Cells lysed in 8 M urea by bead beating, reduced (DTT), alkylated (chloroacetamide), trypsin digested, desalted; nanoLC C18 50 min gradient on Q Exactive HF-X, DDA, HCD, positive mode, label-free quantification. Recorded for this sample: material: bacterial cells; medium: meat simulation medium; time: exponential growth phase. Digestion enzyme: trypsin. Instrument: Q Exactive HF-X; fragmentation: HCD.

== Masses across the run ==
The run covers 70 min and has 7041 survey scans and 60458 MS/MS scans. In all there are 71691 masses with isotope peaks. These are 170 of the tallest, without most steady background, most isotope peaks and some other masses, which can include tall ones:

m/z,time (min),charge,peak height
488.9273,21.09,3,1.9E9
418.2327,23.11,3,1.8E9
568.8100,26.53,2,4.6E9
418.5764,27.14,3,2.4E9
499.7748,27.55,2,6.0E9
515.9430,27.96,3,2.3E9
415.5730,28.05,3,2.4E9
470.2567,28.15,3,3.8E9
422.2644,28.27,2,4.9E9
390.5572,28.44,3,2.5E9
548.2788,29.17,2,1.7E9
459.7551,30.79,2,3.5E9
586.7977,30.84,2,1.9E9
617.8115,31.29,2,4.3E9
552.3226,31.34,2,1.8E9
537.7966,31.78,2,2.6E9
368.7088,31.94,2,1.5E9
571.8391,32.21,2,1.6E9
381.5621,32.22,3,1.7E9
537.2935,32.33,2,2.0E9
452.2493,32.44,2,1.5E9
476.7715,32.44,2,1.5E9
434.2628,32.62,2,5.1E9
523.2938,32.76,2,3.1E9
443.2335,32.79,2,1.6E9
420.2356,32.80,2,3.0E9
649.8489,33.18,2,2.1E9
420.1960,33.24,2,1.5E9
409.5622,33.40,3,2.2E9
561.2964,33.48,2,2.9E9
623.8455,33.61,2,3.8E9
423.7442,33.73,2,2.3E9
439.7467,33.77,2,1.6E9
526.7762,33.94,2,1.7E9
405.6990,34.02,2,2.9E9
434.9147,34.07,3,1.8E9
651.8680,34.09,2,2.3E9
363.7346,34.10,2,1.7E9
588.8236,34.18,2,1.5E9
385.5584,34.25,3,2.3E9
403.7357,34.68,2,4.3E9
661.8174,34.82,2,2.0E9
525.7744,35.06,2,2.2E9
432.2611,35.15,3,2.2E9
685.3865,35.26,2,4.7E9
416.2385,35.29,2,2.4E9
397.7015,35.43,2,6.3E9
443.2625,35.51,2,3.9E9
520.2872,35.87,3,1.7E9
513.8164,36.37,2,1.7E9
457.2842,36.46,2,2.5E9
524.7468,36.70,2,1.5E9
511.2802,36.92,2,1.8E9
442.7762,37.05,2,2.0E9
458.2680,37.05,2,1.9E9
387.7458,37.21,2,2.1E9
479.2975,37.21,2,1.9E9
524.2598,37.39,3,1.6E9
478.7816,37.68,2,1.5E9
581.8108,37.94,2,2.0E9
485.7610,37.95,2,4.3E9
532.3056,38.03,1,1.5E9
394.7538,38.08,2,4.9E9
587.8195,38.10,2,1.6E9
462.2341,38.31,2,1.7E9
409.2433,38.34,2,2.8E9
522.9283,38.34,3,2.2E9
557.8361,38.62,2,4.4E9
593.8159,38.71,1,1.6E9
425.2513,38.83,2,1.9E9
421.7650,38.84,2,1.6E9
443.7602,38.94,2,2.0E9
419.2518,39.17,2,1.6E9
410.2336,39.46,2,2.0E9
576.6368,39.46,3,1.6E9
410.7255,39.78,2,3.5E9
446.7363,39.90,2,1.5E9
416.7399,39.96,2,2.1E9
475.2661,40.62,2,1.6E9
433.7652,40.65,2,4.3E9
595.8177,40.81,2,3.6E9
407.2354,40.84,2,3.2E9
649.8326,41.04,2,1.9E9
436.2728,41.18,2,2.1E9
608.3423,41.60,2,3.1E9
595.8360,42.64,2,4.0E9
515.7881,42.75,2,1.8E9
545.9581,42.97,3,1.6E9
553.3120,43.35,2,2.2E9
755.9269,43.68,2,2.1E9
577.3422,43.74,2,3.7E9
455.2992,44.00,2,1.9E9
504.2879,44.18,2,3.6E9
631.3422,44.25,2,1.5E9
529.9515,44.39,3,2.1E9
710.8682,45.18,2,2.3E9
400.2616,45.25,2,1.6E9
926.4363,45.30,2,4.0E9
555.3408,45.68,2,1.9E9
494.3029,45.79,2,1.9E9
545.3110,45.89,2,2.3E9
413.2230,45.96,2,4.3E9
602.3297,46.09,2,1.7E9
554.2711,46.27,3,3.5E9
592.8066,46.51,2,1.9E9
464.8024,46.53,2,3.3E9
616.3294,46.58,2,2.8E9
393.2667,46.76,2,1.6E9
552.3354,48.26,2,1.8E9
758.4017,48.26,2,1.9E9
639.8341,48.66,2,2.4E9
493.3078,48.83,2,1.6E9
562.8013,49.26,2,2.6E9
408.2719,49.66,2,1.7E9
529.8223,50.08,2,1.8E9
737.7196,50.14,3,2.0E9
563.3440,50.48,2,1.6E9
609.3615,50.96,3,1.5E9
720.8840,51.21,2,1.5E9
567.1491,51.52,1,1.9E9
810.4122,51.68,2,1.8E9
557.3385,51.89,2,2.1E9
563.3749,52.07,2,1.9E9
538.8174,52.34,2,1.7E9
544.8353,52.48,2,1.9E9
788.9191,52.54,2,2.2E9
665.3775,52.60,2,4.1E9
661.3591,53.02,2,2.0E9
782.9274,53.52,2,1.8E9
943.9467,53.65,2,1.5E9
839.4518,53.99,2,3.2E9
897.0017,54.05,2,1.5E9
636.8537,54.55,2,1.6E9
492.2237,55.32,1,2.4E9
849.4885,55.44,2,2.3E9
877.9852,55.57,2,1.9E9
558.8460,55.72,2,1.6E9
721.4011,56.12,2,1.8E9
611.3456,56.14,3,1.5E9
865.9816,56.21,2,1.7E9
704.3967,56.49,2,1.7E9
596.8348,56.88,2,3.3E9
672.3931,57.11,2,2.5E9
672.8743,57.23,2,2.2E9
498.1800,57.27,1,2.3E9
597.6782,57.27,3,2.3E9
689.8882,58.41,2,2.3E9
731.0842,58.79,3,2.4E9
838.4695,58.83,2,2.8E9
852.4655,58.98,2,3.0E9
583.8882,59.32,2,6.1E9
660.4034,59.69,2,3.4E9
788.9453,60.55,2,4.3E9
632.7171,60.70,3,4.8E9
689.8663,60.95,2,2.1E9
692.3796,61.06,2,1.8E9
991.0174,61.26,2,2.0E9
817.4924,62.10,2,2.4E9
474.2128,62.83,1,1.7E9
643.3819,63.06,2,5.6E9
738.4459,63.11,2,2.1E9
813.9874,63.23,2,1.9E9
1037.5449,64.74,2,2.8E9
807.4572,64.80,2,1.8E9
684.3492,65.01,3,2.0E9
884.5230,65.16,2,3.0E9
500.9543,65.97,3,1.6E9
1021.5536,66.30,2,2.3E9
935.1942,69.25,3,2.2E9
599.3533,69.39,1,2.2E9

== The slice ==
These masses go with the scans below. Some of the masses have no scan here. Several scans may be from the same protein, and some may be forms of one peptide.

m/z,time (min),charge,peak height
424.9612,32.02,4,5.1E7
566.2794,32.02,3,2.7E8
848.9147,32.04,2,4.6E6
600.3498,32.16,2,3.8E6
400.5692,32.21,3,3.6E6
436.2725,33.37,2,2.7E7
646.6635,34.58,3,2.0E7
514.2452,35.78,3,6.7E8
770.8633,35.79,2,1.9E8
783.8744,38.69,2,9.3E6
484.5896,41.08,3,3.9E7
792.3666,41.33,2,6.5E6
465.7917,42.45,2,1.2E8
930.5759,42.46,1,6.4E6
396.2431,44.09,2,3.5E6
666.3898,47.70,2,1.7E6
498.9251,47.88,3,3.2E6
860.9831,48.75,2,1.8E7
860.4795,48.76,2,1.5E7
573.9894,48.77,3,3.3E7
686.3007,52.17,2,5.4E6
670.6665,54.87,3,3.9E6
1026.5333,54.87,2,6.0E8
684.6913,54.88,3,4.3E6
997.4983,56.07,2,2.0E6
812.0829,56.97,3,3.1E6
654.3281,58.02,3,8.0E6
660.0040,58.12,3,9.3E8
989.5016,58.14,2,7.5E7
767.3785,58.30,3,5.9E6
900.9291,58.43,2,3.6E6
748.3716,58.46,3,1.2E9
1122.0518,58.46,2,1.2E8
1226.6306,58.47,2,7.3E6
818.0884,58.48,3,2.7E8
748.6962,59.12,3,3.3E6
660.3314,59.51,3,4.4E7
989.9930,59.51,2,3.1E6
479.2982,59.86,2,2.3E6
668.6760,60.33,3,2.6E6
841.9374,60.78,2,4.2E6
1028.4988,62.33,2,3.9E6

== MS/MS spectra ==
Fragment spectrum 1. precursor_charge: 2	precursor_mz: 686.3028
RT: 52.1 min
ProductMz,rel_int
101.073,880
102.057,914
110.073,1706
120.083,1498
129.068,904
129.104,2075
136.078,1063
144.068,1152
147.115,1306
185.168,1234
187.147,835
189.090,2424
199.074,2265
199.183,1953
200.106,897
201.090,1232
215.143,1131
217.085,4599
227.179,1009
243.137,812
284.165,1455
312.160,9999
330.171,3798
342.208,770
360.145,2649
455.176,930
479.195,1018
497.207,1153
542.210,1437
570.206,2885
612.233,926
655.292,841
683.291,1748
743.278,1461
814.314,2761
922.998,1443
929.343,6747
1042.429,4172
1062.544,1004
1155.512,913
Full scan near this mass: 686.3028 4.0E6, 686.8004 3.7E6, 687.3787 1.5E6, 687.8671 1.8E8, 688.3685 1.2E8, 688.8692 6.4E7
Putative peptide: DTLLDAMDHPED
Est. probability: 99%
Fragment matches: {"102.057": "immonium E", "110.073": "immonium H", "187.147": "TL-28 internal", "189.090": "a2", "199.074": "b2-18", "199.183": "LL-28 internal", "215.143": "TL internal", "217.085": "b2", "227.179": "LL internal", "312.160": "b3-18", "330.171": "b3", "342.208": "LLD internal", "360.145": "y3", "455.176": "AMDH internal", "479.195": "y4-18", "497.207": "y4", "612.233": "y5", "743.278": "y6", "814.314": "y7", "929.343": "y8", "1042.429": "y9", "1155.512": "y10"}

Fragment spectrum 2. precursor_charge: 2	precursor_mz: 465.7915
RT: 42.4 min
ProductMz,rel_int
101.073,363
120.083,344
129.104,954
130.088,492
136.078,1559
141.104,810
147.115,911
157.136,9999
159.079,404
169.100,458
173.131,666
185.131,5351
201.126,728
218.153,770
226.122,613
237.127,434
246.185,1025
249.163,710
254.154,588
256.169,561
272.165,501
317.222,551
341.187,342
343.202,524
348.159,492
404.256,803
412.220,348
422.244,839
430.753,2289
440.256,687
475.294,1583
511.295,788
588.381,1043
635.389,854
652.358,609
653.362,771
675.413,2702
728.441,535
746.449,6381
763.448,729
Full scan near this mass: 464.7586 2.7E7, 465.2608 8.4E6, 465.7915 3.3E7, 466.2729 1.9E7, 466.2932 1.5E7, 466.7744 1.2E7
Putative peptide: ALASLASVAK
Est. probability: 99%
Fragment matches: {"129.104": "y1-18", "130.088": "y1-17", "147.115": "y1", "157.136": "a2", "159.079": "AS internal", "185.131": "b2", "201.126": "y2-17", "218.153": "y2", "254.154": "LAS-18 internal", "256.169": "b3", "272.165": "LAS internal", "317.222": "y3", "343.202": "b4", "404.256": "y4", "475.294": "y5", "588.381": "y6", "675.413": "y7", "728.441": "y8-18", "746.449": "y8"}

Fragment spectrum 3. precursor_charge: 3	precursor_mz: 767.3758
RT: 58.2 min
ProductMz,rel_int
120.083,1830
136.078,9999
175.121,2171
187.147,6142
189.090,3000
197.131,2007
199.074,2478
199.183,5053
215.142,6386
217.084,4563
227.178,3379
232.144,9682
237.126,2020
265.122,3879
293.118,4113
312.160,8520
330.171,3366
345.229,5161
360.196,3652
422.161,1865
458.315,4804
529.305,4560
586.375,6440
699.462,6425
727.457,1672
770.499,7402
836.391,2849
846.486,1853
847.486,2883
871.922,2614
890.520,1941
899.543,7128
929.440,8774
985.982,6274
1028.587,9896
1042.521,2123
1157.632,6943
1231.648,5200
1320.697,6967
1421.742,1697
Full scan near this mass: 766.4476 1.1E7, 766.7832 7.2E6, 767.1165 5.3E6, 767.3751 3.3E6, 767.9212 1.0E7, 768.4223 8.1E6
Putative peptide: DTLLDAMDH[Carbamidomethyl]PEDYPQLTIR
Est. probability: 60%
Could also be: DTLLDAMD[Carbamidomethyl]HPEDYPQLTIR [5%]; DTLLDAM[Carbamidomethyl]DHPEDYPQLTIR [5%]
Positional isomers that this scan does not fully resolve.
Fragment matches under the best match: {"136.078": "immonium Y", "175.121": "y1", "189.090": "a2", "199.074": "b2-18", "217.084": "b2", "312.160": "b3-18", "330.171": "b3", "727.457": "y6", "871.922": "y14^2", "890.520": "y7", "929.440": "y15^2", "985.982": "y16^2", "1042.521": "y17^2", "1231.648": "y10"}

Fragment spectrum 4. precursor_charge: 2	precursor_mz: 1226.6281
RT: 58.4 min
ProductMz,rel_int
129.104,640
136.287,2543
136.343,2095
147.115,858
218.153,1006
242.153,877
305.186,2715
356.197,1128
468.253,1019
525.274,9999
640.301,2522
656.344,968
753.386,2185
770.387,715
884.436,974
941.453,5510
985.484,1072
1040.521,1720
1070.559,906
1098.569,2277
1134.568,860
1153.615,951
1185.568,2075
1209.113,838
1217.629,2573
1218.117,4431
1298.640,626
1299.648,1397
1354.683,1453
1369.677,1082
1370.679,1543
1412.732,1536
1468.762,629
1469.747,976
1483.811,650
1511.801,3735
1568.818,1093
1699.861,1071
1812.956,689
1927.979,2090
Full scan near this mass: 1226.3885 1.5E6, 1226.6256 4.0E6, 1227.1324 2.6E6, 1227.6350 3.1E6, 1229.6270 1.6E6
Putative peptide: ALGREENSQISNLVGMLDGYSAK
Est. probability: 99%
Fragment matches: {"129.104": "y1-18", "147.115": "y1", "218.153": "y2", "242.153": "b3", "305.186": "y3", "468.253": "y4", "525.274": "y5", "640.301": "y6", "656.344": "b6", "753.386": "y7", "770.387": "b7", "884.436": "y8", "941.453": "y9", "985.484": "b9", "1040.521": "y10", "1098.569": "b10", "1134.568": "y21^2", "1153.615": "y11", "1217.629": "p-18^2", "1218.117": "p-17^2", "1299.648": "b12", "1354.683": "y13", "1412.732": "b13", "1483.811": "a14", "1511.801": "b14", "1568.818": "b15", "1699.861": "b16", "1812.956": "b17", "1927.979": "b18"}

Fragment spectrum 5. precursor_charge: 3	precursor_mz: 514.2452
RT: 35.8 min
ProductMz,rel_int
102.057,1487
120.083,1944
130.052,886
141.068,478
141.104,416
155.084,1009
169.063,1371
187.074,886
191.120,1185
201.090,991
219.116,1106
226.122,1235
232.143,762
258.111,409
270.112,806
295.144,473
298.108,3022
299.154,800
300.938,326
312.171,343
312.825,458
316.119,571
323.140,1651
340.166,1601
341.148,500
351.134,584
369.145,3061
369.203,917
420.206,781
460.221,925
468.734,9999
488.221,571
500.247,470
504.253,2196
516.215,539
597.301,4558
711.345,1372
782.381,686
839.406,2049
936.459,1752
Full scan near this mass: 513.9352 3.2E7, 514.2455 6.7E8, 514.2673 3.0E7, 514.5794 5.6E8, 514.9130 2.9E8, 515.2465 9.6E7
Putative peptide: EGEAFAPGANPMHGR
Est. probability: 99%
Fragment matches: {"102.057": "a1", "120.083": "immonium F", "155.084": "PG internal", "169.063": "b2-18", "187.074": "b2", "191.120": "AF-28 internal", "201.090": "EA internal", "219.116": "AF internal", "226.122": "APG internal", "232.143": "y2", "258.111": "GEA internal", "298.108": "b3-18", "299.154": "y5^2", "316.119": "b3", "340.166": "PGAN internal", "369.145": "b4-18", "369.203": "y3", "420.206": "y8^2", "460.221": "y9-17^2", "468.734": "y9^2", "500.247": "y4", "504.253": "y10^2", "516.215": "b5-18", "597.301": "y5", "711.345": "y6", "782.381": "y7", "839.406": "y8", "936.459": "y9"}

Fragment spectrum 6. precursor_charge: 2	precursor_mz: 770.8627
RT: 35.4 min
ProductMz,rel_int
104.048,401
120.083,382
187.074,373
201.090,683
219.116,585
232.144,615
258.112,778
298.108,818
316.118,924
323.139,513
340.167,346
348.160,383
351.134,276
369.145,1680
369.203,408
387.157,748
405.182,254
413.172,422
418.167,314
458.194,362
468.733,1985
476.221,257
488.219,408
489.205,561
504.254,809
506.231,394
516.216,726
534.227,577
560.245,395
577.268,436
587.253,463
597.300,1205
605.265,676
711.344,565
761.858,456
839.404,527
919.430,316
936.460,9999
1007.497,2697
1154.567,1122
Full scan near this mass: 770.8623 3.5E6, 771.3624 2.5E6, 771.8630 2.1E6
The same neutral mass as scan 5, at another charge and at about the same time. The peaks in common include scan 5's y2, y3, y5, y6, y8, y9, y9^2 and y10^2.
Putative peptide: EGEAFAPGANPMHGR
Est. probability: 99%
Fragment matches: {"120.083": "immonium F", "187.074": "b2", "201.090": "EA internal", "219.116": "AF internal", "232.144": "y2", "258.112": "GEA internal", "298.108": "b3-18", "316.118": "b3", "340.167": "PGAN internal", "348.160": "EAF internal", "369.145": "b4-18", "369.203": "y3", "387.157": "b4", "405.182": "GEAF internal", "468.733": "y9^2", "504.254": "y10^2", "506.231": "a5", "516.216": "b5-18", "534.227": "b5", "577.268": "a6", "587.253": "b6-18", "597.300": "y5", "605.265": "b6", "711.344": "y6", "761.858": "p-18^2", "839.404": "y8", "919.430": "y9-17", "936.460": "y9", "1007.497": "y10", "1154.567": "y11"}

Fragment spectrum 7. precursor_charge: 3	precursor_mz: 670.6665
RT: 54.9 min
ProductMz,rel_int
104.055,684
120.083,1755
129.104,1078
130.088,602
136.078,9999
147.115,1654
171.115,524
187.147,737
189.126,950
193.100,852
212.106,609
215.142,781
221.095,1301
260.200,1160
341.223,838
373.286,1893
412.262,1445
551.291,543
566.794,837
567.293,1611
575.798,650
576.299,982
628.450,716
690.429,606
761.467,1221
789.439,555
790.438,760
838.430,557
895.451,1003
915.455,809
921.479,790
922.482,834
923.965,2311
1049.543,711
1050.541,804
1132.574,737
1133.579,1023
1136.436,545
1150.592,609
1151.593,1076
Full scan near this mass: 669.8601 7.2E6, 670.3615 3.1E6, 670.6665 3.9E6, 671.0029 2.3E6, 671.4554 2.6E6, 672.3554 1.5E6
Putative peptide: YGNNDDRADDIAVW[Dioxidation]LLK
Est. probability: 85%
Fragment matches: {"129.104": "y1-18", "130.088": "y1-17", "136.078": "immonium Y", "147.115": "y1", "171.115": "AV internal", "187.147": "y3^2", "193.100": "a2", "221.095": "b2", "260.200": "y2", "373.286": "y3", "690.429": "y5", "761.467": "y6", "838.430": "y14^2", "895.451": "y15^2", "915.455": "y16-17^2", "923.965": "y16^2", "1136.436": "b10"}

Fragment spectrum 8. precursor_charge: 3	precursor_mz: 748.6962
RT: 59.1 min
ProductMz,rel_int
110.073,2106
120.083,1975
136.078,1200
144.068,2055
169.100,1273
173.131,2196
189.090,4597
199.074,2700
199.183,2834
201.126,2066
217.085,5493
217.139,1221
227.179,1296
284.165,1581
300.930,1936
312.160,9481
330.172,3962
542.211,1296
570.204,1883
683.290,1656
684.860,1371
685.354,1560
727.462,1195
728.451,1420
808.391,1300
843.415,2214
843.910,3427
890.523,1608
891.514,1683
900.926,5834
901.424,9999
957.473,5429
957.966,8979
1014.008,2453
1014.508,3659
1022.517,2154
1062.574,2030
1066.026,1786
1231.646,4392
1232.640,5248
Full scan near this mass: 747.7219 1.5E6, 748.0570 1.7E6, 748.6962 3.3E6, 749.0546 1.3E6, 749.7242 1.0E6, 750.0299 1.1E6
Relative to scan 1, the neutral mass is about 872.48 Da heavier. Shared peaks include that scan's b2 and b3. Moved by the same mass: that scan's y3 to 1232.640 (y10 here).
Putative peptide: DTLLDAMDHPEDYPQ[Deamidated]LTIR
Est. probability: 75%
Fragment matches: {"110.073": "immonium H", "136.078": "immonium Y", "189.090": "a2", "199.074": "b2-18", "199.183": "LL-28 internal", "217.085": "b2", "227.179": "LL internal", "312.160": "b3-18", "330.172": "b3", "685.354": "y11^2", "728.451": "y6", "808.391": "y13^2", "843.910": "y14^2", "891.514": "y7", "901.424": "y15^2", "957.966": "y16^2", "1014.508": "y17^2", "1232.640": "y10"}

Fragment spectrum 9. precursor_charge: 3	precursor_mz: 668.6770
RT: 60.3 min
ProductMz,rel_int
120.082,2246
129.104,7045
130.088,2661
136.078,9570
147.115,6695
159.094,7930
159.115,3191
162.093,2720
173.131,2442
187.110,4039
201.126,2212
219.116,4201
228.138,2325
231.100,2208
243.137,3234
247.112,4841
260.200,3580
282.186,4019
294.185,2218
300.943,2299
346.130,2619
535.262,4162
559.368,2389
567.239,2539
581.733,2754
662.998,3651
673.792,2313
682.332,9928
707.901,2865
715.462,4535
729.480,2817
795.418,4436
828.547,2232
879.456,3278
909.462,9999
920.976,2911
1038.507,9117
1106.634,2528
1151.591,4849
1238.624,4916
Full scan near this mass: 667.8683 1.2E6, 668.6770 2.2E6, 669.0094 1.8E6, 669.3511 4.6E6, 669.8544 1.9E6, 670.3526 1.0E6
Putative peptide: [Delta:H(2)C(2)]-YGNNDDRADDIAVWLLK
Est. probability: 75%
Fragment matches: {"129.104": "y1-18", "130.088": "y1-17", "136.078": "immonium Y", "147.115": "y1", "159.094": "immonium W", "162.093": "a1", "219.116": "a2", "247.112": "b2", "260.200": "y2", "559.368": "y4", "581.733": "b10^2", "662.998": "p-17^3", "673.792": "b12^2", "707.901": "y12^2", "729.480": "y6", "879.456": "y15^2"}

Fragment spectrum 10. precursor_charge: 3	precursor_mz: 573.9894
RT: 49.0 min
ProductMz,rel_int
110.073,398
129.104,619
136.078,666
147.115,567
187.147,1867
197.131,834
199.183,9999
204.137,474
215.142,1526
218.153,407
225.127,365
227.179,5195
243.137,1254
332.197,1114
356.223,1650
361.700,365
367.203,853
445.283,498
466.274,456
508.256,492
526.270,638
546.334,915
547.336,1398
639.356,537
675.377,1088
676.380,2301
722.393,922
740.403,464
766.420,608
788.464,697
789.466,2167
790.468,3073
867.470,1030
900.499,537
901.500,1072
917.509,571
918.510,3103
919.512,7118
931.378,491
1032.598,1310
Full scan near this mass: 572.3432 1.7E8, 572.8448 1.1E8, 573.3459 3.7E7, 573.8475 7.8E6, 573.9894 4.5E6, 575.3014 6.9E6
Putative peptide: HTTSVLTITSNVVYGK
Est. probability: 90%
Fragment matches: {"110.073": "immonium H", "129.104": "y1-18", "136.078": "immonium Y", "147.115": "y1", "204.137": "y2", "225.127": "y4-17^2", "361.700": "b7-18^2", "367.203": "y3", "466.274": "y4", "508.256": "b5-18", "526.270": "b5", "639.356": "b6", "722.393": "b7-18", "740.403": "b7", "766.420": "y7", "867.470": "y8"}

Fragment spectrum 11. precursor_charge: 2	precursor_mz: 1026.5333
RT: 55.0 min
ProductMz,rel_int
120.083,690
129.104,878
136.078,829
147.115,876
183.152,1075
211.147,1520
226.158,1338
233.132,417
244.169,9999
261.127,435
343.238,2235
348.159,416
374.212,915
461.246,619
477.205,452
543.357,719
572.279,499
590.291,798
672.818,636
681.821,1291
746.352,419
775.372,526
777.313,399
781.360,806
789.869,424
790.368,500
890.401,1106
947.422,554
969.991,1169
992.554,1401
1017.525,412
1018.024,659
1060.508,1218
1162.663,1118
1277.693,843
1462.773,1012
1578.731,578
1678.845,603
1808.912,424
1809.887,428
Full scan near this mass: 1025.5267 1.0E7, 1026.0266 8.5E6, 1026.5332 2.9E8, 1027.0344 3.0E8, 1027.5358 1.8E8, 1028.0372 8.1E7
Putative peptide: LPYSEGQDGISNTFSIVPK
Est. probability: 99%
Fragment matches: {"120.083": "immonium F", "129.104": "y1-18", "136.078": "immonium Y", "147.115": "y1", "183.152": "a2", "211.147": "b2", "226.158": "y2-18", "233.132": "PY-28 internal", "244.169": "y2", "261.127": "PY internal", "343.238": "y3", "348.159": "PYS internal", "374.212": "b3", "461.246": "b4", "477.205": "PYSE internal", "543.357": "y5", "572.279": "b5-18", "590.291": "b5", "775.372": "b7", "890.401": "b8", "947.422": "b9", "969.991": "y18^2", "992.554": "y9", "1017.525": "p-18^2", "1018.024": "p-17^2", "1060.508": "b10", "1162.663": "y11", "1277.693": "y12", "1462.773": "y14", "1578.731": "b15-18", "1678.845": "y16"}

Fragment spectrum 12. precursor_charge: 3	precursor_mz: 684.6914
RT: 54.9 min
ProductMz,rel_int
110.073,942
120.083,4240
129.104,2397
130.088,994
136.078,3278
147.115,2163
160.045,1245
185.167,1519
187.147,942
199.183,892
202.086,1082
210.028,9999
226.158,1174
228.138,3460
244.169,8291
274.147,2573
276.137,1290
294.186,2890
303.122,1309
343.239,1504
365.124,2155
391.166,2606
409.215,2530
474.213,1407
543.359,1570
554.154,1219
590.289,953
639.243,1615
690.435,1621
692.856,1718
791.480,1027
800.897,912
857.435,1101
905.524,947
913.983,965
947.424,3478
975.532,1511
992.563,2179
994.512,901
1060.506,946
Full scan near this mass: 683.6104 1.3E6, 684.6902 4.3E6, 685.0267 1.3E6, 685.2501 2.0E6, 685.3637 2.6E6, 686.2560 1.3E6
Same neutral mass as scan 11, at another charge and at about the same time. Shared peaks include scan 11's b5, b9, b10, y1, y2, y3, y5 and y9.
Putative peptide: LPYSEGQDGISNTFSIVPK
Est. probability: 99%
Fragment matches: {"120.083": "immonium F", "129.104": "y1-18", "130.088": "y1-17", "136.078": "immonium Y", "147.115": "y1", "226.158": "y2-18", "244.169": "y2", "343.239": "y3", "543.359": "y5", "590.289": "b5", "690.435": "y6", "791.480": "y7", "905.524": "y8", "947.424": "b9", "975.532": "y9-17", "992.563": "y9", "1060.506": "b10"}

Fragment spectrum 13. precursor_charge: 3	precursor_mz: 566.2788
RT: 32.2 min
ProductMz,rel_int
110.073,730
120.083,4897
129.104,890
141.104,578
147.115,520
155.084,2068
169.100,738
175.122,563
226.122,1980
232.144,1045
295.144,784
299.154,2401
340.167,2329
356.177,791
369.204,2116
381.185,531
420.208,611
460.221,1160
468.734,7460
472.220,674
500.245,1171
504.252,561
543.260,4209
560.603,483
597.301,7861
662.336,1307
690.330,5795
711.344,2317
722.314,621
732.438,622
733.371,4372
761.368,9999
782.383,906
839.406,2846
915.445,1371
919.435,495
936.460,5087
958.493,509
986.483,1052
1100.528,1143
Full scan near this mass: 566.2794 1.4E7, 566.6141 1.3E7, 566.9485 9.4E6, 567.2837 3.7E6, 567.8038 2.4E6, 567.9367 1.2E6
Relative to scan 5, the neutral mass is about 156.10 Da heavier. Shared peaks include scan 5's y5^2, y6, y7, y8, y8^2, y9, y9^2 and y10^2. Moved by the same mass: that scan's b3 to 472.220 (b4 here).
Putative peptide: REGEAFAPGANPMHGR
Est. probability: 99%
Fragment matches: {"110.073": "immonium H", "120.083": "immonium F", "141.104": "AP-28 internal", "155.084": "PG internal", "169.100": "AP internal", "175.122": "y1", "226.122": "APG internal", "232.144": "y2", "299.154": "y5^2", "340.167": "PGAN internal", "356.177": "y6^2", "369.204": "y3", "381.185": "b7^2", "420.208": "y8^2", "460.221": "y9-17^2", "468.734": "y9^2", "472.220": "b4", "500.245": "y4", "504.252": "y10^2", "543.260": "b5", "560.603": "p-17^3", "597.301": "y5", "662.336": "a6", "690.330": "b6", "711.344": "y6", "733.371": "a7", "761.368": "b7", "782.383": "y7", "839.406": "y8", "915.445": "b9", "919.435": "y9-17", "936.460": "y9", "958.493": "a10", "986.483": "b10", "1100.528": "b11"}

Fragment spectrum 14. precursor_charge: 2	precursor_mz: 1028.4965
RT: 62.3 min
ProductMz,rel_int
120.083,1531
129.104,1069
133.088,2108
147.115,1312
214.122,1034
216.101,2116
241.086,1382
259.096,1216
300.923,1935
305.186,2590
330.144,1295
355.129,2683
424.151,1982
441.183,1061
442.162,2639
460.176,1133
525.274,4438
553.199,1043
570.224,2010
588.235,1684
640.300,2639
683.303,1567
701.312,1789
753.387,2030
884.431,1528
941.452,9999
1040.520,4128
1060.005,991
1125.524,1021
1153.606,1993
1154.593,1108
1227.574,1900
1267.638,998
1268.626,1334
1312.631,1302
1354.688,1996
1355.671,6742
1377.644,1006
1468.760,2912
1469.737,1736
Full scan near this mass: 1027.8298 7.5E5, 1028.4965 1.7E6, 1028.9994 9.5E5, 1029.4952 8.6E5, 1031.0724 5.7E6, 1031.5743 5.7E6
Relative to scan 4, the neutral mass is about 396.26 Da lighter. Shared peaks include that scan's y3, y5, y6, y7, y8, y9, y10 and y11.
Putative peptide: EENSQISN[Deamidated]LVGMLDGYSAK
Est. probability: 95%
Fragment matches: {"129.104": "y1-18", "147.115": "y1", "216.101": "SQ internal", "241.086": "b2-18", "259.096": "b2", "305.186": "y3", "330.144": "NSQ internal", "355.129": "b3-18", "442.162": "b4-18", "460.176": "b4", "525.274": "y5", "570.224": "b5-18", "588.235": "b5", "640.300": "y6", "683.303": "b6-18", "701.312": "b6", "753.387": "y7", "884.431": "y8", "941.452": "y9", "1040.520": "y10", "1153.606": "y11", "1268.626": "y12", "1355.671": "y13", "1468.760": "y14"}

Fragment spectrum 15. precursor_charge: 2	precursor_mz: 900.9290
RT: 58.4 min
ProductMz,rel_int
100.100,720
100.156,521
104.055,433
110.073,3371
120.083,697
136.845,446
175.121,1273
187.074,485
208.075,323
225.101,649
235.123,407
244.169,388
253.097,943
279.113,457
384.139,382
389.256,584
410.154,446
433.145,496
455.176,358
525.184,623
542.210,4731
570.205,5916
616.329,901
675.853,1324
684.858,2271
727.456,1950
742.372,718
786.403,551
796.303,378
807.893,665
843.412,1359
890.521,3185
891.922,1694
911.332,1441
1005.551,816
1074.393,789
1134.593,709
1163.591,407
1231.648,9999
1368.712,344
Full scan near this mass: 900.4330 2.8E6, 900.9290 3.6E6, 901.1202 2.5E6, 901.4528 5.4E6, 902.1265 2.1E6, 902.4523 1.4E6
Putative peptide: DAMDHPEDYPQLTIR
Est. probability: 99%
Fragment matches: {"104.055": "immonium M", "110.073": "immonium H", "175.121": "y1", "187.074": "b2", "225.101": "DH-28 internal", "235.123": "HP internal", "253.097": "DH internal", "384.139": "MDH internal", "389.256": "y3", "433.145": "b4", "455.176": "AMDH internal", "542.210": "a5", "570.205": "b5", "616.329": "y10^2", "675.853": "y11-18^2", "684.858": "y11^2", "727.456": "y6", "742.372": "y12^2", "796.303": "b7", "807.893": "y13^2", "843.412": "y14^2", "890.521": "y7", "891.922": "p-18^2", "911.332": "b8", "1005.551": "y8", "1074.393": "b9", "1134.593": "y9", "1231.648": "y10", "1368.712": "y11"}

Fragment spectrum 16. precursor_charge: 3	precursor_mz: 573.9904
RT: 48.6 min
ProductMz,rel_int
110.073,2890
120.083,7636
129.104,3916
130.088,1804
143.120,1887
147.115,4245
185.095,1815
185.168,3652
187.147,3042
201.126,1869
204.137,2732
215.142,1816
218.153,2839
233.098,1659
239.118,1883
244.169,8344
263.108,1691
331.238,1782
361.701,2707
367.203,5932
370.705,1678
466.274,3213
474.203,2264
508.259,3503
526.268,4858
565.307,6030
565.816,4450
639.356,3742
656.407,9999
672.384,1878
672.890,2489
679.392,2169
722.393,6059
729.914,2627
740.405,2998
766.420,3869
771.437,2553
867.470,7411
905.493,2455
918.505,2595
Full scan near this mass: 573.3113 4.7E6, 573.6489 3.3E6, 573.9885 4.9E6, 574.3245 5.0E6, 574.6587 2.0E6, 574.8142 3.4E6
The same precursor as scan 10 and at about the same time. The peaks in common include that scan's b6, b7, y1, y2, y3, y4, y7 and y8.
Putative peptide: HTTSVLTITSNVVYGK
Est. probability: 99%
Fragment matches: {"110.073": "immonium H", "129.104": "y1-18", "130.088": "y1-17", "147.115": "y1", "187.147": "LT-28 internal", "204.137": "y2", "215.142": "LT internal", "239.118": "b2", "361.701": "b7-18^2", "367.203": "y3", "370.705": "b7^2", "466.274": "y4", "508.259": "b5-18", "526.268": "b5", "639.356": "b6", "679.392": "y6", "722.393": "b7-18", "740.405": "b7", "766.420": "y7", "867.470": "y8"}

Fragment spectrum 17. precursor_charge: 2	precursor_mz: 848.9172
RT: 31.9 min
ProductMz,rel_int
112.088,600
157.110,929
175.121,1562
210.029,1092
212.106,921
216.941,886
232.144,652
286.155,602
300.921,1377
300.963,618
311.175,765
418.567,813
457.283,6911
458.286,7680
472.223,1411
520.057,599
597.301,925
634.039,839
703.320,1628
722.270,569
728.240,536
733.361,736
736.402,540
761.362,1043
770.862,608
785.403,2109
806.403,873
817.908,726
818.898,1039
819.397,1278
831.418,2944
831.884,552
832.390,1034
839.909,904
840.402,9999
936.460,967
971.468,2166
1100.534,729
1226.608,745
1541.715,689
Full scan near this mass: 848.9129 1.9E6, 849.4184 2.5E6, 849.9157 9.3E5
The same neutral mass as scan 13, at another charge and at about the same time. Recurring here: that scan's b4, b7, b11, y1, y2, y5 and y9.
Putative peptide: REGEAFAPGANPMHGR
Est. probability: 90%
Fragment matches: {"112.088": "immonium R-17", "157.110": "y1-18", "175.121": "y1", "232.144": "y2", "286.155": "b2", "472.223": "b4", "597.301": "y5", "761.362": "b7", "770.862": "y15^2", "839.909": "p-18^2", "840.402": "p-17^2", "936.460": "y9", "1100.534": "b11"}

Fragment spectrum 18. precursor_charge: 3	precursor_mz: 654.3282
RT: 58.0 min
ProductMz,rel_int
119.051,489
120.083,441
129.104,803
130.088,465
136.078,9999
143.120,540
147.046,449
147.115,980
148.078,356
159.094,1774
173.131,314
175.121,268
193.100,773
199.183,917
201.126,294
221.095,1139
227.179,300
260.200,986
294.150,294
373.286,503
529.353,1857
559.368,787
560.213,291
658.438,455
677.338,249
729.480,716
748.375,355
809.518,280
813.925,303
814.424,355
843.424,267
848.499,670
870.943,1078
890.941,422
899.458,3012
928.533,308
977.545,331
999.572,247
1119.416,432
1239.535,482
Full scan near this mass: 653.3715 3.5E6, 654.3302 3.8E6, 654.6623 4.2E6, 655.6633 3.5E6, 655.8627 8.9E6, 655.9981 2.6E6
Relative to scan 7, this peptide measures about 49.01 Da lighter. Shared peaks include that scan's b2, y1, y2 and y3. Shifted by that mass, divided by the ion's charge: that scan's y14^2 to 813.925, y15^2 to 870.943, y16^2 to 899.458.
Putative peptide: YGNN[Ammonia-loss]DDRADDIAVWLLK
Est. probability: 60%
Could also be: YGN[Ammonia-loss]NDDRADDIAVWLLK [10%]
Positional isomers that this scan does not fully resolve.
Fragment matches under the best match: {"129.104": "y1-18", "130.088": "y1-17", "136.078": "immonium Y", "147.115": "y1", "159.094": "immonium W", "193.100": "a2", "199.183": "LL-28 internal", "221.095": "b2", "227.179": "LL internal", "260.200": "y2", "373.286": "y3", "559.368": "y4", "560.213": "b10^2", "658.438": "y5", "729.480": "y6", "813.925": "y14^2", "814.424": "y14^2 13C", "870.943": "y15^2", "890.941": "y16-17^2", "899.458": "y16^2", "1119.416": "b10"}

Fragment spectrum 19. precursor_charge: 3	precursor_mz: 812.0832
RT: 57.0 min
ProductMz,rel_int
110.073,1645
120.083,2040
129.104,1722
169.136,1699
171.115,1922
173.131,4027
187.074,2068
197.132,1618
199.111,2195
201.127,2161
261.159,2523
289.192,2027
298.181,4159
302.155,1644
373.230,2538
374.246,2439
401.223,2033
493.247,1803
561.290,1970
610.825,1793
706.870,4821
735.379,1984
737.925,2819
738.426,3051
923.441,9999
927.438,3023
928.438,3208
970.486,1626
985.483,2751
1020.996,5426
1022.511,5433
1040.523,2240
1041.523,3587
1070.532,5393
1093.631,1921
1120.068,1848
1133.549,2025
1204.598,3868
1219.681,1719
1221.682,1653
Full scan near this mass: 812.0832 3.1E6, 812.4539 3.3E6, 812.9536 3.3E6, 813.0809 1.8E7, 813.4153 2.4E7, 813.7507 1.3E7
Putative peptide: ALGREENSQISNLVGMLD[Dehydrated]GYSAK
Est. probability: 20%
Could also be: ALGREENSQISNLVGMLDGYS[Dehydrated]AK [10%]
Positional isomers that this scan does not fully resolve.
Fragment matches under the best match: {"129.104": "y1-18", "201.127": "y2-17", "302.155": "GML internal", "493.247": "b9^2", "706.870": "b13^2", "735.379": "y7", "923.441": "y9", "985.483": "b9", "1022.511": "y10"}

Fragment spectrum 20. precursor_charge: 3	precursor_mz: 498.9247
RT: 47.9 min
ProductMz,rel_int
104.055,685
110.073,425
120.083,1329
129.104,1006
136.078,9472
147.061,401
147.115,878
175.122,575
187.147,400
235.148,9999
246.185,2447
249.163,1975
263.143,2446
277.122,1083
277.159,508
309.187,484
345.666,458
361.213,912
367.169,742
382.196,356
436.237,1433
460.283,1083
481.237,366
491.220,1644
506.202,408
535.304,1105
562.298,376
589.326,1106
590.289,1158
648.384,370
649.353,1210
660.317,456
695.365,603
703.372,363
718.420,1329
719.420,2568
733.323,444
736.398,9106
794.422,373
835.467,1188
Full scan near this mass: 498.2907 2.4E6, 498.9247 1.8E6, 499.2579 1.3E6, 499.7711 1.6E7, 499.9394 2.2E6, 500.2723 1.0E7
Putative peptide: [Carbamyl]-MGHHLNINVFNR
Est. probability: 30%
Fragment matches: {"104.055": "immonium M", "110.073": "immonium H", "120.083": "immonium F", "147.061": "a1", "175.122": "y1", "367.169": "b6^2", "436.237": "y3", "506.202": "b4", "535.304": "y4", "649.353": "y5", "733.323": "b6"}

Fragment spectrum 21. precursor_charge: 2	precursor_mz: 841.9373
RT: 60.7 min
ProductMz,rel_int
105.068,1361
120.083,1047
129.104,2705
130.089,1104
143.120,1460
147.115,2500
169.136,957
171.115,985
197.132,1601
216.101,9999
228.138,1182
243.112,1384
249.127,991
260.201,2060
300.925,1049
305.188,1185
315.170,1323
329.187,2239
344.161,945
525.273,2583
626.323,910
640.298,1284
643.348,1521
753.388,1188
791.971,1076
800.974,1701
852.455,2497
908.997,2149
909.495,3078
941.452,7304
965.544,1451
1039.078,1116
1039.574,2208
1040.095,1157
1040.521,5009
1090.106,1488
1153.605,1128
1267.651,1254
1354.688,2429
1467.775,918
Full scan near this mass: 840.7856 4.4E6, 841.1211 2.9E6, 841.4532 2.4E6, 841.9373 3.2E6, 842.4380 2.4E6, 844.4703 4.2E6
Relative to scan 4, this peptide measures about 769.38 Da lighter. The peaks in common include that scan's y3, y5, y6, y7, y9, y10, y11 and y13. Shifted by that mass: that scan's b9 to 216.101 (b2 here), b10 to 329.187 (b3 here), b13 to 643.348 (b6 here).
Putative peptide: SQISNLVGMLDGYSAK
Est. probability: 99%
Fragment matches: {"129.104": "y1-18", "130.089": "y1-17", "147.115": "y1", "216.101": "b2", "228.138": "NL internal", "305.188": "y3", "315.170": "ISN internal", "329.187": "b3", "525.273": "y5", "626.323": "b6-17", "640.298": "y6", "643.348": "b6", "753.388": "y7", "941.452": "y9", "1040.521": "y10", "1153.605": "y11", "1267.651": "y12", "1354.688": "y13", "1467.775": "y14"}

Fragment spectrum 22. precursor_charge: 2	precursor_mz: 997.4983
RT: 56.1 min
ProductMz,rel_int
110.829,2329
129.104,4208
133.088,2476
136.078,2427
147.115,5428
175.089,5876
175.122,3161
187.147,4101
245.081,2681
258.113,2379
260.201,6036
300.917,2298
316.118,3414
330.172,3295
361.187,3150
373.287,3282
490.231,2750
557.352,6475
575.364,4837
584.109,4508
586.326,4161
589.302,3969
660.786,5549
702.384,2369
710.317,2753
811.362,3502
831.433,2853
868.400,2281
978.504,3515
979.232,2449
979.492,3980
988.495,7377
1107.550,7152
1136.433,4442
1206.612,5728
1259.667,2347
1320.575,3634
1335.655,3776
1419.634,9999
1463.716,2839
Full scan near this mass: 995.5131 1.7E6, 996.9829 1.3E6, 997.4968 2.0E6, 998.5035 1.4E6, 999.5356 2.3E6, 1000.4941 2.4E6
Putative peptide: TLDEAQEVEFEIVEGER picked at isotope +1
Est. probability: 85%
Fragment matches: {"175.122": "y1", "187.147": "a2", "316.118": "DEA internal", "330.172": "b3", "361.187": "y3", "490.231": "y4", "589.302": "y5", "702.384": "y6", "831.433": "y7", "868.400": "b8-18", "978.504": "y8", "1107.550": "y9", "1206.612": "y10", "1335.655": "y11", "1463.716": "y12"}

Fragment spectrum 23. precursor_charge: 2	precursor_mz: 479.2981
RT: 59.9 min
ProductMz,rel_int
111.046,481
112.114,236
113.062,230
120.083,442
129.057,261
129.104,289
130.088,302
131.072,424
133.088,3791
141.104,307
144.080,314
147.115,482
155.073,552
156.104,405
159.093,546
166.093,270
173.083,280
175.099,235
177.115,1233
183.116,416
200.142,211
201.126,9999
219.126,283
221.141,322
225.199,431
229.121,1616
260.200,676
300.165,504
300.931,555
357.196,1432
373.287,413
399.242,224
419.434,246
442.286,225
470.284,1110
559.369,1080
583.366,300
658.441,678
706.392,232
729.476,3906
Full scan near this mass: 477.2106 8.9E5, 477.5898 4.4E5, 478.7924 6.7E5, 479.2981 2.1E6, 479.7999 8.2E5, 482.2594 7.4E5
Relative to scan 7, this peptide measures about 1052.40 Da lighter. The peaks in common include that scan's y1, y2 and y3.
Putative peptide: DIAVWLLK
Est. probability: 99%
Fragment matches: {"129.104": "y1-18", "130.088": "y1-17", "147.115": "y1", "159.093": "immonium W", "201.126": "a2", "229.121": "b2", "260.200": "y2", "357.196": "AVW internal", "373.287": "y3", "399.242": "VWL internal", "470.284": "IAVW internal", "559.369": "y4", "658.441": "y5", "729.476": "y6"}

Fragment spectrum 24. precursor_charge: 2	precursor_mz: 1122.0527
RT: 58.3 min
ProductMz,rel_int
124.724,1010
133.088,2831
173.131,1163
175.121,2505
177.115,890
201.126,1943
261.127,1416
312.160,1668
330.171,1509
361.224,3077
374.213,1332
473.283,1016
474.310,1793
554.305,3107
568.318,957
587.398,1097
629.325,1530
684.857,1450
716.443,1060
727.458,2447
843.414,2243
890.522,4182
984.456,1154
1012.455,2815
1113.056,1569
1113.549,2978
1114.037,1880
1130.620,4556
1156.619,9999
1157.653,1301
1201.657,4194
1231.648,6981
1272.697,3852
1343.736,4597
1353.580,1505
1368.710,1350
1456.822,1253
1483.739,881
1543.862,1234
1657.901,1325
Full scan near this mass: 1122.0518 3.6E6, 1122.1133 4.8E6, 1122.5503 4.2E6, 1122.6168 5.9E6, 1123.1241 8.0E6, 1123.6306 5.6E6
Compared with scan 15, the neutral mass is about 442.25 Da heavier. Recurring here: that scan's y1, y6, y7, y10, y11, y11^2 and y14^2. Moved by the same mass: scan 15's b2 to 629.325 (b6 here), b5 to 1012.455 (b9 here), b8 to 1353.580 (b12 here).
Putative peptide: DTLLDAMDHPEDYPQLTIR
Est. probability: 99%
Fragment matches: {"175.121": "y1", "312.160": "b3-18", "330.171": "b3", "629.325": "b6", "684.857": "y11^2", "727.458": "y6", "843.414": "y14^2", "890.522": "y7", "984.456": "a9", "1012.455": "b9", "1113.056": "p-18^2", "1113.549": "p-18^2 13C", "1231.648": "y10", "1353.580": "b12", "1368.710": "y11", "1483.739": "y12"}
Probably mixed in: TVVNTANSLAAAGEEVEIISVR/2 at m/z 1122.12, with b2 201.126, y3 361.224, y4 474.310, y5 587.398, y6 716.443, y10 1130.620, y11 1201.657, y12 1272.697, y13 1343.736, y14 1456.822, y15 1543.862, y16 1657.901

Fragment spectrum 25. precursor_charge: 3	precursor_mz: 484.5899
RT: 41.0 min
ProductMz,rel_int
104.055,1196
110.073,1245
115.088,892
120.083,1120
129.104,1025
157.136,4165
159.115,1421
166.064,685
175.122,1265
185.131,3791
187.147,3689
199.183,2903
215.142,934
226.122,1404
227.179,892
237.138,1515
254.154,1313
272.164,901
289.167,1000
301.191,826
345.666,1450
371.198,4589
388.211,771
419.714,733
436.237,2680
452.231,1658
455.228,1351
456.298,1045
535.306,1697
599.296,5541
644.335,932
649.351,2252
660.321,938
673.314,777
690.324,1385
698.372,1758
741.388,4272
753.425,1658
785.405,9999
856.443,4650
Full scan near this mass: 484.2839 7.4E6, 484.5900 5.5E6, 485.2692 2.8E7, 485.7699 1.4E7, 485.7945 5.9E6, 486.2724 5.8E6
Putative peptide: MGHHLNINVFNR
Est. probability: 99%
Fragment matches: {"104.055": "immonium M", "110.073": "immonium H", "120.083": "immonium F", "175.122": "y1", "289.167": "y2", "345.666": "b6^2", "436.237": "y3", "535.306": "y4", "649.351": "y5", "690.324": "b6", "785.405": "b7-18"}
Probably mixed in: IASVFYNR/2 at m/z 485.27, with b2 185.131, b3 272.164, y3 452.231, y5 698.372, y7 856.443

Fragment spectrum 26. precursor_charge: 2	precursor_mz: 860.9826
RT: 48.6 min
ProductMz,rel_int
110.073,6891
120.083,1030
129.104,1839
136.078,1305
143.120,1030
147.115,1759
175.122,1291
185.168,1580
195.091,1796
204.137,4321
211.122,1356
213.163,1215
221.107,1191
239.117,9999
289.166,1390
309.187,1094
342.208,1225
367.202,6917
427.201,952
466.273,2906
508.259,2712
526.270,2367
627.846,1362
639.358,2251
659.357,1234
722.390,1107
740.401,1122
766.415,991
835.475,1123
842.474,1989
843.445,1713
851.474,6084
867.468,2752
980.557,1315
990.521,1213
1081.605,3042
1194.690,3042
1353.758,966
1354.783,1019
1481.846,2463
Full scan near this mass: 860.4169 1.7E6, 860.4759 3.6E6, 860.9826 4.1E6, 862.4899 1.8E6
Putative peptide: HTTSVLTITSNVVYGK picked at isotope +1
Est. probability: 99%
Fragment matches: {"110.073": "immonium H", "129.104": "y1-18", "136.078": "immonium Y", "147.115": "y1", "185.168": "VL-28 internal", "204.137": "y2", "211.122": "a2", "213.163": "VL internal", "221.107": "b2-18", "239.117": "b2", "367.202": "y3", "427.201": "b4", "466.273": "y4", "508.259": "b5-18", "526.270": "b5", "627.846": "b12^2", "639.358": "b6", "722.390": "b7-18", "740.401": "b7", "766.415": "y7", "835.475": "b8-18", "851.474": "p-18^2", "867.468": "y8", "980.557": "y9", "1081.605": "y10", "1194.690": "y11", "1353.758": "b13", "1481.846": "y14"}

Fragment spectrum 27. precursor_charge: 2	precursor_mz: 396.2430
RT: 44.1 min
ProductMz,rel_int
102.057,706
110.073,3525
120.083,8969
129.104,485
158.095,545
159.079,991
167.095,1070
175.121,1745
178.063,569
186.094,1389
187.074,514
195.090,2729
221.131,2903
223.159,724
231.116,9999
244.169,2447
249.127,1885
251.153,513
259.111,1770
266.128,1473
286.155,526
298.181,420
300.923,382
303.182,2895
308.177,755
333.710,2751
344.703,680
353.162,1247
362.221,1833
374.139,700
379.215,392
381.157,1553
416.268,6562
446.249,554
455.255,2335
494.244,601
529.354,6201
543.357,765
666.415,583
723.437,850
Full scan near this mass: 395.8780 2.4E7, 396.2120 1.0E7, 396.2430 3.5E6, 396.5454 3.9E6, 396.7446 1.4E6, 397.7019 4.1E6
Putative peptide: none found

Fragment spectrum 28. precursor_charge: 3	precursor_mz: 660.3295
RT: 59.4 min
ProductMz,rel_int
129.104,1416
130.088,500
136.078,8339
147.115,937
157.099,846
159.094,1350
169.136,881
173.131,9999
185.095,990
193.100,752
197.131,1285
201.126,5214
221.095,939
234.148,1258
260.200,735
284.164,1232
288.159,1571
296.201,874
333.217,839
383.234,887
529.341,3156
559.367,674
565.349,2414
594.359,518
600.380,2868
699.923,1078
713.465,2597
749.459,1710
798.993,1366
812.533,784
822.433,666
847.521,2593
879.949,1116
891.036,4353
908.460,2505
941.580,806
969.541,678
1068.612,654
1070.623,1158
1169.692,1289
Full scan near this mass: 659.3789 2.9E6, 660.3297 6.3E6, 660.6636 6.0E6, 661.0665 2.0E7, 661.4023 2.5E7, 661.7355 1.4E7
Against scan 7, this peptide measures about 31.01 Da lighter. The peaks in common include scan 7's b2, y1 and y2. Shifted by that mass, divided by the ion's charge: that scan's y15^2 to 879.949, y16^2 to 908.460.
Putative peptide: YGN[Deamidated]NDDRADDIAVWLLK
Est. probability: 85%
Could also be: YGNN[Deamidated]DDRADDIAVWLLK [5%]
Positional isomers that this scan does not fully resolve.
Fragment matches under the best match: {"129.104": "y1-18", "130.088": "y1-17", "136.078": "immonium Y", "147.115": "y1", "159.094": "immonium W", "193.100": "a2", "221.095": "b2", "260.200": "y2", "559.367": "y4", "822.433": "y14^2", "879.949": "y15^2", "908.460": "y16^2"}

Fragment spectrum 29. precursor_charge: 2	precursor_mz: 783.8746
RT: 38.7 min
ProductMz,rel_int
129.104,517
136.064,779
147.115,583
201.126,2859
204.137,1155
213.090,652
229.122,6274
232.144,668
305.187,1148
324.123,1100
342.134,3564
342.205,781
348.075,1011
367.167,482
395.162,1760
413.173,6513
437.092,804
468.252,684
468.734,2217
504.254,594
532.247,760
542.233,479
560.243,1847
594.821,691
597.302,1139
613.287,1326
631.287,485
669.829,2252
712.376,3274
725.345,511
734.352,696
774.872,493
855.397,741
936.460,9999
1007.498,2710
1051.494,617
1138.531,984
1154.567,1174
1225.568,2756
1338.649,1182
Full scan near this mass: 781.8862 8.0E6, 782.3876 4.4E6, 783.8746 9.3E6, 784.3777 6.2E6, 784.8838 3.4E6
Against scan 5, this peptide measures about 26.02 Da heavier. Shared peaks include scan 5's y2, y5, y9, y9^2 and y10^2. Moved by the same mass: scan 5's b2 to 213.090, b3 to 342.134.
Putative peptide: [Delta:H(2)C(2)]-EGEAFAPGANPMHGR
Est. probability: 80%
Fragment matches: {"213.090": "b2", "232.144": "y2", "324.123": "b3-18", "342.134": "b3", "395.162": "b4-18", "413.173": "b4", "468.734": "y9^2", "504.254": "y10^2", "532.247": "a5", "542.233": "b5-18", "560.243": "b5", "597.302": "y5", "631.287": "b6", "774.872": "p-18^2", "936.460": "y9", "1007.498": "y10", "1154.567": "y11"}

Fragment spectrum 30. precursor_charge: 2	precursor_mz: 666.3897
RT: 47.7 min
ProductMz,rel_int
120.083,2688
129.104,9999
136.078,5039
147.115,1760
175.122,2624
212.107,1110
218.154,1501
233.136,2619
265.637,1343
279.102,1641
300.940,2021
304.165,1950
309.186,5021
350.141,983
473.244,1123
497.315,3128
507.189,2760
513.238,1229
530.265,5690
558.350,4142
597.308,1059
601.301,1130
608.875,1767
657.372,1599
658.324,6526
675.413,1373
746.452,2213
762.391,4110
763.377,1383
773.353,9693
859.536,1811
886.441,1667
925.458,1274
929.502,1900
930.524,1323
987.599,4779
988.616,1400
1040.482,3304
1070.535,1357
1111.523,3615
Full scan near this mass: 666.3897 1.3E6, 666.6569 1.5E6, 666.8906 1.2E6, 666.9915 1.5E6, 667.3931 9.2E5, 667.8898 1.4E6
Against scan 2, the neutral mass is about 401.20 Da heavier. Shared peaks include that scan's y1, y2, y7 and y8. Moved by the same mass: scan 2's b3 to 657.372 (b7 here).
Putative peptide: DTKGALASLASVAK
Est. probability: 99%
Fragment matches: {"129.104": "y1-18", "147.115": "y1", "218.154": "y2", "473.244": "b5", "558.350": "y12^2", "608.875": "y13^2", "657.372": "b7", "675.413": "y7", "746.452": "y8", "859.536": "y9", "987.599": "y11"}

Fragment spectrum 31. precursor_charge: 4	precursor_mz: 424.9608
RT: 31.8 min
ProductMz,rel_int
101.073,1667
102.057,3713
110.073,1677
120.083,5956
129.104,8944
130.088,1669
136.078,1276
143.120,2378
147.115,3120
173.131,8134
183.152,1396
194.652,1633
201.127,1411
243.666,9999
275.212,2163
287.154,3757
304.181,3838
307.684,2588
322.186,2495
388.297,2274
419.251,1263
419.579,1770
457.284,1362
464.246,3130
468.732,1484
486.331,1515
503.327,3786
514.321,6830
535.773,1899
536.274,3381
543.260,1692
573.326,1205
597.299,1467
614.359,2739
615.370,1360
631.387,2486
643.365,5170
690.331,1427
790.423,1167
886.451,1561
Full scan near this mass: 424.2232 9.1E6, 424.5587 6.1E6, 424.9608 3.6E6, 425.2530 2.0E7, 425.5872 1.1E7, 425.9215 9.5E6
The same neutral mass as scan 13, at another charge and at about the same time. Recurring here: that scan's b5, b6, y5 and y9^2.
Putative peptide: REGEAFAPGANPMHGR
Est. probability: 90%
Fragment matches: {"110.073": "immonium H", "120.083": "immonium F", "468.732": "y9^2", "543.260": "b5", "597.299": "y5", "690.331": "b6"}

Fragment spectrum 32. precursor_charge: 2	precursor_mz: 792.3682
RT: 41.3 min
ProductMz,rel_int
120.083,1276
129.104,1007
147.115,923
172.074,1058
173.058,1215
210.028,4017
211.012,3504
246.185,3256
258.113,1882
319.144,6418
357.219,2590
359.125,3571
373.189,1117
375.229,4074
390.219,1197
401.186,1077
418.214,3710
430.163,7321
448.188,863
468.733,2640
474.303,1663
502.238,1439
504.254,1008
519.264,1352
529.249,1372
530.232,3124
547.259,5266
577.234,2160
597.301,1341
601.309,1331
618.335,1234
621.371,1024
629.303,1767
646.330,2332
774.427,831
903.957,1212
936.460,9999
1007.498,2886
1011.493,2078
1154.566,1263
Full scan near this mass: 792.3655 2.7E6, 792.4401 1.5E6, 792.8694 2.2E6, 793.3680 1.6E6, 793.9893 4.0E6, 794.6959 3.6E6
Putative peptide: [Carbamyl]-EGEAFAPGANPMHGR
Est. probability: 40%
Fragment matches: {"120.083": "immonium F", "173.058": "b1", "258.113": "GEA internal", "359.125": "b3", "373.189": "FAPG internal", "430.163": "b4", "468.733": "y9^2", "504.254": "y10^2", "577.234": "b5", "597.301": "y5", "936.460": "y9", "1007.498": "y10", "1154.566": "y11"}

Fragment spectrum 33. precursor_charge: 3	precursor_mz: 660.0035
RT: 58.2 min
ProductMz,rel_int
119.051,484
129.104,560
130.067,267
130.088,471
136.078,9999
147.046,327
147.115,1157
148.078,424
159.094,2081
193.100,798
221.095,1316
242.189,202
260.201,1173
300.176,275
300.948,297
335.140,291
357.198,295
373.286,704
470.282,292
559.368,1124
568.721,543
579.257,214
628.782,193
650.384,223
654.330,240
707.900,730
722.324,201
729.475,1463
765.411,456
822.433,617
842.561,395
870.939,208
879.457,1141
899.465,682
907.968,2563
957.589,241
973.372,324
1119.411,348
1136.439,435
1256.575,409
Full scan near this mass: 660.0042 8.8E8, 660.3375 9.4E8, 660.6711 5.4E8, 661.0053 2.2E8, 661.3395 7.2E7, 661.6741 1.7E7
Against scan 28, this peptide measures about 0.98 Da lighter. Recurring here: that scan's b2, y1, y2, y4 and y14^2. Moved by the same mass, divided by the ion's charge: scan 28's y15^2 to 879.457, y16^2 to 907.968.
Putative peptide: YGNNDDRADDIAVWLLK
Est. probability: 99%
Fragment matches: {"129.104": "y1-18", "130.088": "y1-17", "136.078": "immonium Y", "147.115": "y1", "159.094": "immonium W", "193.100": "a2", "221.095": "b2", "242.189": "y2-18", "260.201": "y2", "300.176": "WL internal", "335.140": "b3", "357.198": "AVW internal", "373.286": "y3", "470.282": "IAVW internal", "559.368": "y4", "568.721": "b10^2", "650.384": "y11^2", "654.330": "p-17^3", "707.900": "y12^2", "729.475": "y6", "765.411": "y13^2", "822.433": "y14^2", "842.561": "y7", "870.939": "y15-17^2", "879.457": "y15^2", "907.968": "y16^2", "957.589": "y8", "1119.411": "b10-17", "1136.439": "b10"}

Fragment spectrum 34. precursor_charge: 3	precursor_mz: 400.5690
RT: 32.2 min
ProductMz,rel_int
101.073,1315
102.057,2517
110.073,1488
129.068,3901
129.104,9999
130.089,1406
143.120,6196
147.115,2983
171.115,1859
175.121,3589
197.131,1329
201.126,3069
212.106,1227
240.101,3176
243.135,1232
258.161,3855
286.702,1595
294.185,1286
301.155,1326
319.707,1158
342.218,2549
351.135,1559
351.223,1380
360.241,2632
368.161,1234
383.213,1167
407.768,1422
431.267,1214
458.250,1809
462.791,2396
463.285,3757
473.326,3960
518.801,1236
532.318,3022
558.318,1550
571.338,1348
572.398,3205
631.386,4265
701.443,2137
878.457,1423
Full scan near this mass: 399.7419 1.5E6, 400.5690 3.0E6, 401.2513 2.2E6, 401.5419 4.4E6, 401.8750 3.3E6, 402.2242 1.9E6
Putative peptide: EQQLEVIK[Carbamidomethyl]R
Est. probability: 90%
Fragment matches: {"101.073": "immonium Q", "102.057": "a1", "175.121": "y1", "240.101": "b2-18", "286.702": "y4^2", "342.218": "y5-18^2", "351.223": "y5^2", "360.241": "y2", "368.161": "b3-18", "407.768": "y6^2", "462.791": "y7-18^2", "463.285": "y7-17^2", "473.326": "y3", "572.398": "y4", "701.443": "y5"}

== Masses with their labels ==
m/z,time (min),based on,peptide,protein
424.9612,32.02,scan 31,REGEAFAPGANPMHGR,Formate acetyltransferase (A0A291KJ35)
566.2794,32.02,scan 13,REGEAFAPGANPMHGR,Formate acetyltransferase (A0A291KJ35)
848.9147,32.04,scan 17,REGEAFAPGANPMHGR,Formate acetyltransferase (A0A291KJ35)
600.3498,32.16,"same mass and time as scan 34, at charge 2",EQQLEVIK[Carbamidomethyl]R,Formate acetyltransferase (A0A291KJ35)
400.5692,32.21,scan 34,EQQLEVIK[Carbamidomethyl]R,Formate acetyltransferase (A0A291KJ35)
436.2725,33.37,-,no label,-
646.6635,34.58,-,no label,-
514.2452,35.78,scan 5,EGEAFAPGANPMHGR,Formate acetyltransferase (A0A291KJ35)
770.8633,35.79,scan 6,EGEAFAPGANPMHGR,Formate acetyltransferase (A0A291KJ35)
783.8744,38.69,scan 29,[Delta:H(2)C(2)]-EGEAFAPGANPMHGR (uncertain),"Formate acetyltransferase (A0A291KJ35), if the peptide is right"
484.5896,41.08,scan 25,MGHHLNINVFNR,Formate acetyltransferase (A0A291KJ35)
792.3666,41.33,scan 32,[Carbamyl]-EGEAFAPGANPMHGR (only a guess),"Formate acetyltransferase (A0A291KJ35), if the peptide is right"
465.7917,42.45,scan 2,ALASLASVAK,Formate acetyltransferase (A0A291KJ35)
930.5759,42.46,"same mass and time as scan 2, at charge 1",ALASLASVAK,Formate acetyltransferase (A0A291KJ35)
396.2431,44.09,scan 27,no label,-
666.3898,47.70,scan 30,DTKGALASLASVAK,Formate acetyltransferase (A0A291KJ35)
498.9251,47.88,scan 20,[Carbamyl]-MGHHLNINVFNR (only a guess),"Formate acetyltransferase (A0A291KJ35), if the peptide is right"
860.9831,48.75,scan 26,HTTSVLTITSNVVYGK picked at isotope +1,Formate acetyltransferase (A0A291KJ35)
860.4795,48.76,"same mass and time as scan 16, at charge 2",HTTSVLTITSNVVYGK,Formate acetyltransferase (A0A291KJ35)
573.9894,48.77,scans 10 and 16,HTTSVLTITSNVVYGK,Formate acetyltransferase (A0A291KJ35)
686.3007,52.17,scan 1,DTLLDAMDHPED,Formate acetyltransferase (A0A291KJ35)
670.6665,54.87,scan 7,YGNNDDRADDIAVW[Dioxidation]LLK,Formate acetyltransferase (A0A291KJ35)
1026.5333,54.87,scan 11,LPYSEGQDGISNTFSIVPK,Formate acetyltransferase (A0A291KJ35)
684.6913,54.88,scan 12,LPYSEGQDGISNTFSIVPK,Formate acetyltransferase (A0A291KJ35)
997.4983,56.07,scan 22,TLDEAQEVEFEIVEGER picked at isotope +1,cspD
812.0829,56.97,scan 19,ALGREENSQISNLVGMLD[Dehydrated]GYSAK (only a guess),"Formate acetyltransferase (A0A291KJ35), if the peptide is right"
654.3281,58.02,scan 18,YGNN[Ammonia-loss]DDRADDIAVWLLK (uncertain),"Formate acetyltransferase (A0A291KJ35), if the peptide is right"
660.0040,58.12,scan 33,YGNNDDRADDIAVWLLK,Formate acetyltransferase (A0A291KJ35)
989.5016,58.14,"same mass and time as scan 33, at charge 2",YGNNDDRADDIAVWLLK,Formate acetyltransferase (A0A291KJ35)
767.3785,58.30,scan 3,DTLLDAMDH[Carbamidomethyl]PEDYPQLTIR (uncertain),"Formate acetyltransferase (A0A291KJ35), if the peptide is right"
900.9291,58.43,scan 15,DAMDHPEDYPQLTIR,Formate acetyltransferase (A0A291KJ35)
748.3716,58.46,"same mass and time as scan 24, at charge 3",DTLLDAMDHPEDYPQLTIR,Formate acetyltransferase (A0A291KJ35)
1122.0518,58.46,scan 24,DTLLDAMDHPEDYPQLTIR,Formate acetyltransferase (A0A291KJ35)
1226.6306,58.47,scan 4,ALGREENSQISNLVGMLDGYSAK,Formate acetyltransferase (A0A291KJ35)
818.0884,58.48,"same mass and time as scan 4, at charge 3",ALGREENSQISNLVGMLDGYSAK,Formate acetyltransferase (A0A291KJ35)
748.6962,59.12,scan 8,DTLLDAMDHPEDYPQ[Deamidated]LTIR (uncertain),"Formate acetyltransferase (A0A291KJ35), if the peptide is right"
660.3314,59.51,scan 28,YGN[Deamidated]NDDRADDIAVWLLK (site uncertain),Formate acetyltransferase (A0A291KJ35)
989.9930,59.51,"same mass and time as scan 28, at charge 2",YGN[Deamidated]NDDRADDIAVWLLK (site uncertain),Formate acetyltransferase (A0A291KJ35)
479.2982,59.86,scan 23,DIAVWLLK,Formate acetyltransferase (A0A291KJ35)
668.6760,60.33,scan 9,[Delta:H(2)C(2)]-YGNNDDRADDIAVWLLK (uncertain),"Formate acetyltransferase (A0A291KJ35), if the peptide is right"
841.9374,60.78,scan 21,SQISNLVGMLDGYSAK,Formate acetyltransferase (A0A291KJ35)
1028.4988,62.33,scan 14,EENSQISN[Deamidated]LVGMLDGYSAK,Formate acetyltransferase (A0A291KJ35)

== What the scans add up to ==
- Scans 1, 2, 4, 5, 6, 7, 10, 11, 12, 13, 14, 15, 16, 17, 21, 23, 24, 25, 26, 28, 30, 31, 33 and 34: 16 peptides of Formate acetyltransferase (CNY62_04630, A0A291KJ35). These scans cover residues 562-578, 595-610, 620-722 and 736-744 of its 750 residues. Scans 3, 8, 9, 18, 19, 20, 29 and 32 may belong here too.